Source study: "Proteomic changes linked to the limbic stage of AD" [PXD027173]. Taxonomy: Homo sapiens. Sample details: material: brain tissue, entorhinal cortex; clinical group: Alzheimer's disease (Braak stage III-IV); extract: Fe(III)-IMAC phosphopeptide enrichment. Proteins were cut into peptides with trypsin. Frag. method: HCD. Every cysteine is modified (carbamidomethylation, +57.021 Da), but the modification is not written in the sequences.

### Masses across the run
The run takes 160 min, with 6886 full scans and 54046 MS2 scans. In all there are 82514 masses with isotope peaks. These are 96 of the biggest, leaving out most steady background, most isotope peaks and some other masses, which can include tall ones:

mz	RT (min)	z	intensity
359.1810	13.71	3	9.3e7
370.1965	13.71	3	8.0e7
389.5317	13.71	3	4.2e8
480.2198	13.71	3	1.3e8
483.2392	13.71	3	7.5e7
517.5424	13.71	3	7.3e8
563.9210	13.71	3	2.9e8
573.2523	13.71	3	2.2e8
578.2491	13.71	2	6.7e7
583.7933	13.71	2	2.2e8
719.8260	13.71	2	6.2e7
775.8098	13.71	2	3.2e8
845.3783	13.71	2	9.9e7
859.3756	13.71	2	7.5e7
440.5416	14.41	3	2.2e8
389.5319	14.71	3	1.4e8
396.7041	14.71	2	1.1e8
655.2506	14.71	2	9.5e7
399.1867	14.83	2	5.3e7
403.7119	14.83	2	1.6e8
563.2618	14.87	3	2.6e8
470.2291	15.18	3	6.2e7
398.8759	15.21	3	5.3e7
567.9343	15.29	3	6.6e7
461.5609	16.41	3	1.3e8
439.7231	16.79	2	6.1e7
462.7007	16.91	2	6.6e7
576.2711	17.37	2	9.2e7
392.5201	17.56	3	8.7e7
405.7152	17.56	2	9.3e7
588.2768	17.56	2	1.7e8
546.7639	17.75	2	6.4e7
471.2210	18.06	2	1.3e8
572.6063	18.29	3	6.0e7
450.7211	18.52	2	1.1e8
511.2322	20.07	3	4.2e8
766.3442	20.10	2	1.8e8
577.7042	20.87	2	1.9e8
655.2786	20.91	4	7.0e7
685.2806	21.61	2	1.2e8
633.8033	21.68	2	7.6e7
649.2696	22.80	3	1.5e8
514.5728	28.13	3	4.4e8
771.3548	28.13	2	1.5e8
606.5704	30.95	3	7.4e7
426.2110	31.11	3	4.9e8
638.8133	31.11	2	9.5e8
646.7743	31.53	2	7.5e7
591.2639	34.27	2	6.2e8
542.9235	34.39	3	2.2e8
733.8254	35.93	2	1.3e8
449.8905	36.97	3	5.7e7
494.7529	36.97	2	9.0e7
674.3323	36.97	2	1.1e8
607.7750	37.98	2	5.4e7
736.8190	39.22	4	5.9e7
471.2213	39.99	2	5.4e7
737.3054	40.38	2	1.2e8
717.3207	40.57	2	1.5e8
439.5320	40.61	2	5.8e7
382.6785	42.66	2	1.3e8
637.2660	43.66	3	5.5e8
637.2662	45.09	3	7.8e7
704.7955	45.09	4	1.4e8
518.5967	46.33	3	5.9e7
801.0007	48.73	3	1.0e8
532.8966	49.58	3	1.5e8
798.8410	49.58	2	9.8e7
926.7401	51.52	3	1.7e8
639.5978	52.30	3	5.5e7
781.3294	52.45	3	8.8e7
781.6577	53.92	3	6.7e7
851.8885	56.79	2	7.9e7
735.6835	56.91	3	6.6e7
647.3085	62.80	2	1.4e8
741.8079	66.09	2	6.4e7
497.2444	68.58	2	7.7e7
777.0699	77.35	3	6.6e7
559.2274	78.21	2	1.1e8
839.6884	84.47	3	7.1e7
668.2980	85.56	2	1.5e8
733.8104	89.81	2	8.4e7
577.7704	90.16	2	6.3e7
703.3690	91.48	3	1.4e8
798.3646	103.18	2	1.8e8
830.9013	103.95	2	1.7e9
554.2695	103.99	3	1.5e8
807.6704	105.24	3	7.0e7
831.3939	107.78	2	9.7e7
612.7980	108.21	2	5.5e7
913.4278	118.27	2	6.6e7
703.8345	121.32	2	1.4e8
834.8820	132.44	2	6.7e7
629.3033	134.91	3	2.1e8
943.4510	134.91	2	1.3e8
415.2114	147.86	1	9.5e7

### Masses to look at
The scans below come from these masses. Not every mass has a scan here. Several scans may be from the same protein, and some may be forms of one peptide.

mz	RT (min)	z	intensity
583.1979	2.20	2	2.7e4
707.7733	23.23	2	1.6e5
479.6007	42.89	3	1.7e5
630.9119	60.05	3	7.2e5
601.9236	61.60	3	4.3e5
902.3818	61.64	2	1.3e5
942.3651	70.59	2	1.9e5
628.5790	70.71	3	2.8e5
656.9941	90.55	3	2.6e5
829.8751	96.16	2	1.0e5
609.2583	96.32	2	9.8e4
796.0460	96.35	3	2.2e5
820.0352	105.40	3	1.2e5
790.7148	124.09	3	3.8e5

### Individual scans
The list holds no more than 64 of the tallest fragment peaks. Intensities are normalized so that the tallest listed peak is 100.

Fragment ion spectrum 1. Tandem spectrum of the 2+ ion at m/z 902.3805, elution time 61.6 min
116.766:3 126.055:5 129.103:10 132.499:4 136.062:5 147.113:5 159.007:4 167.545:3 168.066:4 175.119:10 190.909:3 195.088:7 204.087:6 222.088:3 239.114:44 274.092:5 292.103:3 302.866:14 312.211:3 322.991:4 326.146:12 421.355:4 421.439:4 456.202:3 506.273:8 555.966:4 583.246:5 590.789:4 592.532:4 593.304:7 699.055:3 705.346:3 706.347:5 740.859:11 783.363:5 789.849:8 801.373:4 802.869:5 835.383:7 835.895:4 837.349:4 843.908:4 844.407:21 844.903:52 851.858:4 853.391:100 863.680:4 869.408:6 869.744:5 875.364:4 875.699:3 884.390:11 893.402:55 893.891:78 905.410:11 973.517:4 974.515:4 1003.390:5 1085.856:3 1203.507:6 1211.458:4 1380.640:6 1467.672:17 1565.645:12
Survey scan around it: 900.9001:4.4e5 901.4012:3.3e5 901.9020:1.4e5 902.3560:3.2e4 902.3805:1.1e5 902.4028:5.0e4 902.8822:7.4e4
Putative IDs: {"THSTSSSLGS(+79.97)GESPFSR": 0.98}
Protein: Protein NDRG3 (NDRG3, Q9UGV2)
Matched peaks:
175.119 → y1
239.114 → b2
326.146 → b3
506.273 → y4
583.246 → b6-H2O
593.304 → y5
783.363 → b8-H2O
801.373 → b8
802.869 → y16-H3PO4(2+)
851.858 → y16(2+)
853.391 → p-H3PO4(2+)
905.410 → y9-H3PO4
1003.390 → y9
1203.507 → y11
1211.458 → b12
1380.640 → y14-H3PO4
1467.672 → y15-H3PO4
1565.645 → y15

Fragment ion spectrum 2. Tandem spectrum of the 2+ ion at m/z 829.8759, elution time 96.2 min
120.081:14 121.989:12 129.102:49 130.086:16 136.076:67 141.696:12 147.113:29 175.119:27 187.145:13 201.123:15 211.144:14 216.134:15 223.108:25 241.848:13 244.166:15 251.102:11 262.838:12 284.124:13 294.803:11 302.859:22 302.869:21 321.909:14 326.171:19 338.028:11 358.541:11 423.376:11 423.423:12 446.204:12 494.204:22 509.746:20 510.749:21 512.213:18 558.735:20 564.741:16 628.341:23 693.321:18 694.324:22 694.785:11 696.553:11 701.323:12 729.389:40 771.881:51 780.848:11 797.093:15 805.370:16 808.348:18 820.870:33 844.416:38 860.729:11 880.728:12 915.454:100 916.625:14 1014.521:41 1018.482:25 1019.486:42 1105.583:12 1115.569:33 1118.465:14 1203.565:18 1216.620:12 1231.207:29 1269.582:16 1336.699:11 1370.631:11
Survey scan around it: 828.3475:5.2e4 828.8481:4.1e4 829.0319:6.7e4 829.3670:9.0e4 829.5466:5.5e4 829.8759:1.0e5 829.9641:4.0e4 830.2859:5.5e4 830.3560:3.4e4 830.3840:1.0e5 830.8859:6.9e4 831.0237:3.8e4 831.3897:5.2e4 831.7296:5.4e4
Putative IDs: {"QS(+79.97)FTTVADTPENLR": 0.95}
Protein: Isoform 2 of Nebulette (NEBL, O76041-2)
Matched peaks:
120.081 → immonium F
175.119 → y1
446.204 → b4-H3PO4
628.341 → y5
729.389 → y6
820.870 → p-H2O(2+)
844.416 → y7
915.454 → y8
1014.521 → y9
1115.569 → y10
1216.620 → y11

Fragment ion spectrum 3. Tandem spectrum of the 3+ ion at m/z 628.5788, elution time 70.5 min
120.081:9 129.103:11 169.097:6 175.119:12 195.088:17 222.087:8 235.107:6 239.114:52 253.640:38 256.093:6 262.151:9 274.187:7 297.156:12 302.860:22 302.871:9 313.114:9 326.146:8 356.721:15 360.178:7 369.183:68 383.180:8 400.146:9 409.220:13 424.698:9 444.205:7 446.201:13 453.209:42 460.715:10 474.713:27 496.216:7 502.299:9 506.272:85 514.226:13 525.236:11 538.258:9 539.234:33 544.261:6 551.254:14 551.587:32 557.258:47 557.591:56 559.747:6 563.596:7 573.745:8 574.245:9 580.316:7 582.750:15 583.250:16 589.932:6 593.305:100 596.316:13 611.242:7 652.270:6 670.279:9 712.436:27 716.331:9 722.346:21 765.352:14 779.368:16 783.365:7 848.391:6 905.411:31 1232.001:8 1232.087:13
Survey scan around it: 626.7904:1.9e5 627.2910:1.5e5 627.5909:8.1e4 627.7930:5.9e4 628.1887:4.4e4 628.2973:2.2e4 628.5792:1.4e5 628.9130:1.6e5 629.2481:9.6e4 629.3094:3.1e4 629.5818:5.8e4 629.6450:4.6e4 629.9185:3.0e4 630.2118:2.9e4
Relative to scan 1, this peptide measures about 79.97 Da heavier. Shared peaks include scan 1's b2, b3, y1, y4 and y5.
Putative IDs: {"THSTSS(+79.97)SLGS(+79.97)GESPFSR": 0.55, "THSTSSS(+79.97)LGS(+79.97)GESPFSR": 0.35}
Positional isomers that this scan does not fully resolve.
Protein: Protein NDRG3 (NDRG3, Q9UGV2)
Matched peaks (best match):
120.081 → immonium F
175.119 → y1
235.107 → int FS
239.114 → b2
253.640 → y4(2+)
262.151 → y2
297.156 → y5(2+)
326.146 → b3
409.220 → y3
424.698 → y8-H3PO4(2+)
453.209 → y9-H3PO4(2+)
496.216 → b5-H2O
506.272 → y4
514.226 → b5
583.250 → b6-H3PO4
593.305 → y5
670.279 → b7-H3PO4
722.346 → y6
779.368 → y7
783.365 → b8-H3PO4
848.391 → y8-H3PO4
905.411 → y9-H3PO4

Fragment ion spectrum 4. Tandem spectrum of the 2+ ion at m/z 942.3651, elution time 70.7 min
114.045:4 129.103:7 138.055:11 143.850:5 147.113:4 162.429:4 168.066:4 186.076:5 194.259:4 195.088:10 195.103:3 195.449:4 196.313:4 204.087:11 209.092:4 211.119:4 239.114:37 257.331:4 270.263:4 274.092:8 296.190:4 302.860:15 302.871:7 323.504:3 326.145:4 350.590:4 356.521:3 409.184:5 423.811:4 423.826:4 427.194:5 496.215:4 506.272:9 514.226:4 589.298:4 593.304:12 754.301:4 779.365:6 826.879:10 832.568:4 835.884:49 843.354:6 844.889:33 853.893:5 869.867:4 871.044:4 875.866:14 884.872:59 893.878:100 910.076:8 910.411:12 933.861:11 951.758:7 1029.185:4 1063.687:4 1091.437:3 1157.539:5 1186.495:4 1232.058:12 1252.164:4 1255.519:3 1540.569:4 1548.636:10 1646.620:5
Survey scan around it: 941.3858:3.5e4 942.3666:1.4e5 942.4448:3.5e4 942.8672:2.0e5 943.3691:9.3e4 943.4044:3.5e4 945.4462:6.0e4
Putative IDs: {"THSTSS(+79.97)S(+79.97)LGSGESPFSR": 0.35, "THSTSSS(+79.97)LGS(+79.97)GESPFSR": 0.30, "THSTSS(+79.97)SLGS(+79.97)GESPFSR": 0.20, "another sequence or form": 0.15}
Positional isomers that this scan does not fully resolve.
Protein: Protein NDRG3 (NDRG3, Q9UGV2)
Matched peaks (best match):
211.119 → a2
239.114 → b2
326.145 → b3
409.184 → b4-H2O
427.194 → b4
496.215 → b5-H2O
506.272 → y4
514.226 → b5
593.304 → y5
779.365 → y7
1540.569 → y14-H2O

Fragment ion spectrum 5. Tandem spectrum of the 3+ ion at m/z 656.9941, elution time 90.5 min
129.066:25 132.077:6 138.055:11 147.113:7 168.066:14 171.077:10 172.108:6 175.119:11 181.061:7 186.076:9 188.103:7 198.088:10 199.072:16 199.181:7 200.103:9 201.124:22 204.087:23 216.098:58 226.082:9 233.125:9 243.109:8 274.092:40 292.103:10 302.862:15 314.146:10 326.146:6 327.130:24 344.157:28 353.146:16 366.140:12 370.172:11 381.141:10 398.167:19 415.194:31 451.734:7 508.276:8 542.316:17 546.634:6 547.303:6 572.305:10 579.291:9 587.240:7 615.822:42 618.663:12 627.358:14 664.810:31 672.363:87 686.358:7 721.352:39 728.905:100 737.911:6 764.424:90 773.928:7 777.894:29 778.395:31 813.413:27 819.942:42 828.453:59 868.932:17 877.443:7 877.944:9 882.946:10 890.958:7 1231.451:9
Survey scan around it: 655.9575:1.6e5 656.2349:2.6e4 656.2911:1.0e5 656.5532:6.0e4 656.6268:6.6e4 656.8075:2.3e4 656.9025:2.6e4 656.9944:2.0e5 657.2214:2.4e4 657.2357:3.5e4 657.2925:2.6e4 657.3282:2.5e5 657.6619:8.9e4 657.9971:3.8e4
Putative IDs: {"TNQAILSQLYQS(+79.97)PNRR": 0.99}
Protein: ELAV-like protein 2 (ELAVL2, Q12926)
Matched peaks:
172.108 → int QA-CO
175.119 → y1
188.103 → a2
198.088 → b2-H2O
199.072 → b2-NH3
200.103 → int QA
201.124 → int LS
216.098 → b2
243.109 → int NQ
314.146 → int NQA
326.146 → b3-H2O
327.130 → b3-NH3
344.157 → b3
398.167 → b4-NH3
415.194 → b4
451.734 → y7-H3PO4(2+)
508.276 → y8-H3PO4(2+)
542.316 → y4
572.305 → y9-H3PO4(2+)
615.822 → y10-H3PO4(2+)
664.810 → y10(2+)
672.363 → y11-H3PO4(2+)
721.352 → y11(2+)
728.905 → y12-H3PO4(2+)
764.424 → y13-H3PO4(2+)
777.894 → y12(2+)
778.395 → y12(2+) 13C
813.413 → y13(2+)
828.453 → y14-H3PO4(2+)
868.932 → y14-NH3(2+)
877.443 → y14(2+)
877.944 → y14(2+) 13C

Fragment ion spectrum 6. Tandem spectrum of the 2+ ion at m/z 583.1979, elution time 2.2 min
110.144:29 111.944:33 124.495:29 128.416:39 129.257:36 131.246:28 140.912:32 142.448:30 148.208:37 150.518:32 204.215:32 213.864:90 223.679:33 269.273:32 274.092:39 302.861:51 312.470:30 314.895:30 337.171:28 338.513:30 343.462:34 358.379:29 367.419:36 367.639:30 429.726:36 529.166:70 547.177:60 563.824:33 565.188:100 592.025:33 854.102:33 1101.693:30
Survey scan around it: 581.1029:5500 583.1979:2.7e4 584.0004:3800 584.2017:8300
Putative IDs: {"LYDGQCENS(+79.97)": 0.55, "LY(+79.97)DGQCENS": 0.05, "another sequence or form": 0.40}
Positional isomers that this scan does not fully resolve.
Protein: Serine protease inhibitor Kazal-type 8 (SPINK8, P0C7L1), if the peptide is right
Matched peaks (best match): no ion series assigned

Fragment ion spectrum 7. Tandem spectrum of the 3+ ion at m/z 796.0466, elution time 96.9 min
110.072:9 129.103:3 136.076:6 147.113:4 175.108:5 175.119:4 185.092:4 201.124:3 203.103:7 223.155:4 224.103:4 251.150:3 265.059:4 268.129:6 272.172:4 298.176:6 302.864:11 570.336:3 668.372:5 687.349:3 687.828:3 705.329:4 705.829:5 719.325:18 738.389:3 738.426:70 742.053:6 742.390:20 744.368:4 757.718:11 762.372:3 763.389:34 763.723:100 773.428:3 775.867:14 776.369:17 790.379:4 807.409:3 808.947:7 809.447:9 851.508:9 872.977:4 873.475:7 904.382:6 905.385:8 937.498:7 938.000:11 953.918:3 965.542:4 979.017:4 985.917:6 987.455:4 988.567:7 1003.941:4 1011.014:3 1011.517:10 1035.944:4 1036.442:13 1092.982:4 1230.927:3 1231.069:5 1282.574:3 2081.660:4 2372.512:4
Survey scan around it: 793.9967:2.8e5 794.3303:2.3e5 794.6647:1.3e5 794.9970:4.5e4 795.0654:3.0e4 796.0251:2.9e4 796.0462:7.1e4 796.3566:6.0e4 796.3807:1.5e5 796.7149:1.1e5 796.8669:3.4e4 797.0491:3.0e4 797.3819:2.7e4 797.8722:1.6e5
Putative IDs: {"S(+79.97)PTM(+15.99)EQAVQTASAHLPAPAAVGR": 0.85, "SPT(+79.97)M(+15.99)EQAVQTASAHLPAPAAVGR": 0.10}
Positional isomers that this scan does not fully resolve.
Protein: Protein LSM14 homolog A (LSM14A, Q8ND56)
Matched peaks (best match):
110.072 → immonium H
175.119 → y1
265.059 → b2
268.129 → b3-H3PO4
570.336 → y6
719.325 → b14-H3PO4(2+)
738.426 → y8
763.389 → p-H3PO4(3+)
773.428 → y16(2+)
775.867 → b15-H3PO4(2+)
776.369 → b15-H3PO4(2+) 13C
808.947 → y17(2+)
809.447 → y17(2+) 13C
851.508 → y9
872.977 → y18(2+)
873.475 → y18(2+) 13C
937.498 → y19(2+)
938.000 → y19(2+) 13C
979.017 → y20-CH4SO(2+)
988.567 → y10
1011.014 → y20(2+)

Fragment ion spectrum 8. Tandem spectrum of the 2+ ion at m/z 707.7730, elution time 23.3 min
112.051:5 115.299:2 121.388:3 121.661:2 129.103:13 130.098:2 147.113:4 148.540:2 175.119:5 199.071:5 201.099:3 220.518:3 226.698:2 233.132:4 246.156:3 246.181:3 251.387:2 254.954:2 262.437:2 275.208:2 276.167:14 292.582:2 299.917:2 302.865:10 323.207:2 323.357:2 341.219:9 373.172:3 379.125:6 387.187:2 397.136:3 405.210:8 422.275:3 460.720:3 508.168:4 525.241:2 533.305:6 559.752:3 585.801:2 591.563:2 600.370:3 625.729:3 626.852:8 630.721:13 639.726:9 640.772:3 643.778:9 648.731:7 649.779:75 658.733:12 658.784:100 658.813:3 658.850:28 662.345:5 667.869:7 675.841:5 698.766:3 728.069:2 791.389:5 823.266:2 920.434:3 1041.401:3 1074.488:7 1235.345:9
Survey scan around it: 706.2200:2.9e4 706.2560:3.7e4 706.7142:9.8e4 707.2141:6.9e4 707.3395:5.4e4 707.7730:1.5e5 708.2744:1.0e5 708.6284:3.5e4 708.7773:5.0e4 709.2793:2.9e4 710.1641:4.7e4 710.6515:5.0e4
Putative IDs: {"(-17.03)-QSS(+79.97)EEEEKETR": 0.98}
Protein: Zinc transporter SLC39A7 (SLC39A7, Q92504)
Matched peaks:
175.119 → y1
199.071 → b2
276.167 → y2
387.187 → int EEK
397.136 → b4-H3PO4
405.210 → y3
460.720 → y7(2+)
525.241 → y8(2+)
533.305 → y4
559.752 → y9-H3PO4(2+)
658.784 → p-H3PO4(2+)
662.345 → y5
698.766 → p-H2O(2+)
791.389 → y6
920.434 → y7
1041.401 → b9-H3PO4

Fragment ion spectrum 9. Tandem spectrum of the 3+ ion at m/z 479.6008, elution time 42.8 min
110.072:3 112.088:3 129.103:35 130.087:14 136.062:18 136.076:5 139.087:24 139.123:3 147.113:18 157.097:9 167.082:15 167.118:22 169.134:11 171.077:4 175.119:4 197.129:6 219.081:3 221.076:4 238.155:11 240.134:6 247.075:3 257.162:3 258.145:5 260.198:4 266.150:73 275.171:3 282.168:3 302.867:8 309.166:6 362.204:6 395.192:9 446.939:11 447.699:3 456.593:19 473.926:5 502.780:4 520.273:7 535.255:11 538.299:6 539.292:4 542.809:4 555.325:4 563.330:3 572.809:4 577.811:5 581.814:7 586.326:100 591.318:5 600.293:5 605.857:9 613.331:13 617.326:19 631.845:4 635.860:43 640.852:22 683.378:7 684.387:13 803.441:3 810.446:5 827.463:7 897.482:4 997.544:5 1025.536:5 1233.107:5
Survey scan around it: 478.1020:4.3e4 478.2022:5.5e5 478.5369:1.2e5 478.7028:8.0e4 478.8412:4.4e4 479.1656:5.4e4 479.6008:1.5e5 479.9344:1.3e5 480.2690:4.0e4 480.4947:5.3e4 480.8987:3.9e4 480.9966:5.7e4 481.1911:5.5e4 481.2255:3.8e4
Putative IDs: {"S(-18.01)PVSTRPLPSASQK": 0.90}
Protein: Protein LSM14 homolog A (LSM14A, Q8ND56)
Matched peaks:
112.088 → immonium R-NH3
129.103 → y1-H2O
130.087 → y1-NH3
139.087 → a2
147.113 → y1
167.082 → b2
169.134 → int PV-CO
197.129 → int PV
238.155 → a3
257.162 → y2-H2O
258.145 → y2-NH3
266.150 → b3
275.171 → y2
309.166 → y6(2+)
362.204 → y3
456.593 → y13(3+)
473.926 → p-NH3(3+)
502.780 → b10(2+)
520.273 → y5
538.299 → b11(2+)
542.809 → y10(2+)
572.809 → b12-H2O(2+)
577.811 → y11-NH3(2+)
581.814 → b12(2+)
586.326 → y11(2+)
600.293 → y6-NH3
617.326 → y6
635.860 → y12(2+)
684.387 → y13(2+)
803.441 → b8-NH3
827.463 → y8

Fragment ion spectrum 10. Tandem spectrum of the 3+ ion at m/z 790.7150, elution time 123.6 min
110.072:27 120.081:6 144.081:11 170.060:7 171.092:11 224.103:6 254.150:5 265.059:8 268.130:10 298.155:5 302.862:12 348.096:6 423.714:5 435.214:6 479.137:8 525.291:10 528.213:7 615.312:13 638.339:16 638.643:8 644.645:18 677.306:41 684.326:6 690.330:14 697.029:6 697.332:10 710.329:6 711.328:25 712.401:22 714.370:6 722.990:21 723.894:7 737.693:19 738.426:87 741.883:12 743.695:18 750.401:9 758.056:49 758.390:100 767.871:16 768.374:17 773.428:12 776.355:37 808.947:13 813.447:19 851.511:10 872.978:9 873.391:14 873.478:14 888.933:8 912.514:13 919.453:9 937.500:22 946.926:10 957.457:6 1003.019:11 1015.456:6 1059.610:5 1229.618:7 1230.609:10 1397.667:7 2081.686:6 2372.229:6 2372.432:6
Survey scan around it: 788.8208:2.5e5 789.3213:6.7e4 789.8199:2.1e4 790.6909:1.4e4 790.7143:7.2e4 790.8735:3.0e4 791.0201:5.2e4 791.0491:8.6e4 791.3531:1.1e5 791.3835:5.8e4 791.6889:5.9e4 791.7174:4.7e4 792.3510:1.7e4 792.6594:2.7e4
Relative to scan 7, this peptide measures about 15.99 Da lighter. Recurring here: that scan's b2, y8, y9, y16(2+), y17(2+), y18(2+) and y19(2+). Moved by the same mass, divided by the ion's charge: scan 7's y20(2+) to 1003.019.
Putative IDs: {"S(+79.97)PTMEQAVQTASAHLPAPAAVGR": 0.90}
Protein: Protein LSM14 homolog A (LSM14A, Q8ND56)
Matched peaks:
110.072 → immonium H
265.059 → b2
268.130 → b3-H3PO4
348.096 → b3-H2O
479.137 → b4-H2O
528.213 → b5-H3PO4
711.328 → b14-H3PO4(2+)
723.894 → y15(2+)
738.426 → y8
758.056 → p-H3PO4(3+)
758.390 → p-H3PO4(3+) 13C
767.871 → b15-H3PO4(2+)
768.374 → b15-H3PO4(2+) 13C
773.428 → y16(2+)
808.947 → y17(2+)
851.511 → y9
872.978 → y18(2+)
873.478 → y18(2+) 13C
937.500 → y19(2+)
1003.019 → y20(2+)
1059.610 → y11

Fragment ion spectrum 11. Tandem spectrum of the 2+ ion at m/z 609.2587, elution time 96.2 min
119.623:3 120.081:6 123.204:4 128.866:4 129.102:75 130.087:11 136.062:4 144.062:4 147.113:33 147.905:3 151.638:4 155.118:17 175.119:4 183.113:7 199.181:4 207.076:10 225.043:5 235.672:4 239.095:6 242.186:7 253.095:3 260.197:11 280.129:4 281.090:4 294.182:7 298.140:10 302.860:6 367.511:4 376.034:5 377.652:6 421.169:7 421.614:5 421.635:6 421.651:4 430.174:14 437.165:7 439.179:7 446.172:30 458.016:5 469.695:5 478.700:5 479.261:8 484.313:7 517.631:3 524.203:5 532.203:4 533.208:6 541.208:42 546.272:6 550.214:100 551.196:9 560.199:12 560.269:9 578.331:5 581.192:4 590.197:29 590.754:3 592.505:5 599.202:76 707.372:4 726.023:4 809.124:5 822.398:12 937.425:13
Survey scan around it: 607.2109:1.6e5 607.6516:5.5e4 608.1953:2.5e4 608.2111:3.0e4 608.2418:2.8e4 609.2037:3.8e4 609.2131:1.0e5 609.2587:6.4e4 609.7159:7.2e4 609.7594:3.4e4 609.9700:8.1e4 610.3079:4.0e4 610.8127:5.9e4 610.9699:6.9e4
Putative IDs: {"S(+79.97)LDDEVNAFK": 0.99}
Protein: Septin-6 (SEPTIN6, Q14141)
Matched peaks:
120.081 → immonium F
129.102 → y1-H2O
130.087 → y1-NH3
147.113 → y1
183.113 → b2-H3PO4
253.095 → a2
281.090 → b2
294.182 → y2
298.140 → b3-H3PO4
479.261 → y4
560.269 → p-H3PO4(2+)
578.331 → y5
707.372 → y6
822.398 → y7
937.425 → y8

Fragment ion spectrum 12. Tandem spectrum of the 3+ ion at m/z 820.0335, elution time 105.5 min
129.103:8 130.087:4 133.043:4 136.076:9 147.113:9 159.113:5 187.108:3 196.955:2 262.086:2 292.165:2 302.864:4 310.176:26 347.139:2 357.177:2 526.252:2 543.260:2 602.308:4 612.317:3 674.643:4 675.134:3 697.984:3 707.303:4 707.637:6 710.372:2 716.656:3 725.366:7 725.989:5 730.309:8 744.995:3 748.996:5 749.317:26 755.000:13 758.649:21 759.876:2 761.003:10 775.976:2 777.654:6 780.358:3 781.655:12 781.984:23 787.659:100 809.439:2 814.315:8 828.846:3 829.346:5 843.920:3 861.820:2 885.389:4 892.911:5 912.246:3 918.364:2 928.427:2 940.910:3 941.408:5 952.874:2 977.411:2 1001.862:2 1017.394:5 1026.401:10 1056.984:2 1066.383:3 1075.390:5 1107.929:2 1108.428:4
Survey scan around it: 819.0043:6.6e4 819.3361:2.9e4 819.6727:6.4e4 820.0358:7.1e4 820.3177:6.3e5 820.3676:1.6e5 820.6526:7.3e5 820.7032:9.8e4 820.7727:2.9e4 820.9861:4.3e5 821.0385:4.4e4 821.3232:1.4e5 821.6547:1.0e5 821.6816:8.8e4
Putative IDs: {"SVCTLQITDTTGS(+79.97)HQFPAMQR": 0.45, "SVCTLQITDT(+79.97)TGSHQFPAMQR": 0.15, "SVCTLQIT(+79.97)DTTGSHQFPAMQR": 0.15, "SVCTLQITDTT(+79.97)GSHQFPAMQR": 0.15}
Positional isomers that this scan does not fully resolve.
Protein: GTP-binding protein Di-Ras1 (DIRAS1, O95057)
Matched peaks (best match):
133.043 → immonium C(cam)
159.113 → a2
187.108 → b2
347.139 → b3
543.260 → b5-H2O
602.308 → y5
828.846 → y14(2+)
829.346 → y14(2+) 13C
885.389 → y15(2+)
940.910 → y16-NH3(2+)
941.408 → y16-NH3(2+) 13C

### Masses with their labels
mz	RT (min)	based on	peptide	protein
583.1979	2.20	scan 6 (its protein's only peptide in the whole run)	LYDGQCENS(+79.97) (uncertain)	SPINK8, if the peptide is right (rests on one peptide)
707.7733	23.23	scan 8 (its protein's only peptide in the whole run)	(-17.03)-QSS(+79.97)EEEEKETR	SLC39A7 (rests on one peptide)
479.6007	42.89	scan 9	S(-18.01)PVSTRPLPSASQK	LSM14A
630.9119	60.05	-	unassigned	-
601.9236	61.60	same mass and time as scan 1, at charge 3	THSTSSSLGS(+79.97)GESPFSR	NDRG3
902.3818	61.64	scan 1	THSTSSSLGS(+79.97)GESPFSR	NDRG3
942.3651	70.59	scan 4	THSTSS(+79.97)S(+79.97)LGSGESPFSR (site uncertain)	NDRG3
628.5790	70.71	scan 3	THSTSS(+79.97)SLGS(+79.97)GESPFSR (site uncertain)	NDRG3
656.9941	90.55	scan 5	TNQAILSQLYQS(+79.97)PNRR	ELAVL2
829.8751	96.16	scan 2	QS(+79.97)FTTVADTPENLR	NEBL
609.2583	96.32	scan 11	S(+79.97)LDDEVNAFK	SEPTIN6
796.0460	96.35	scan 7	S(+79.97)PTM(+15.99)EQAVQTASAHLPAPAAVGR (site uncertain)	LSM14A
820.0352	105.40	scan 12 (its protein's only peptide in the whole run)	SVCTLQITDTTGS(+79.97)HQFPAMQR (site uncertain)	DIRAS1 (rests on one peptide)
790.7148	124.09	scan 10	S(+79.97)PTMEQAVQTASAHLPAPAAVGR	LSM14A

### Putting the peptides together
- Scans 7, 9 and 10: 2 peptides of Protein LSM14 homolog A (LSM14A, Q8ND56). These scans cover residues 192-214 and 216-229 of its 463 residues.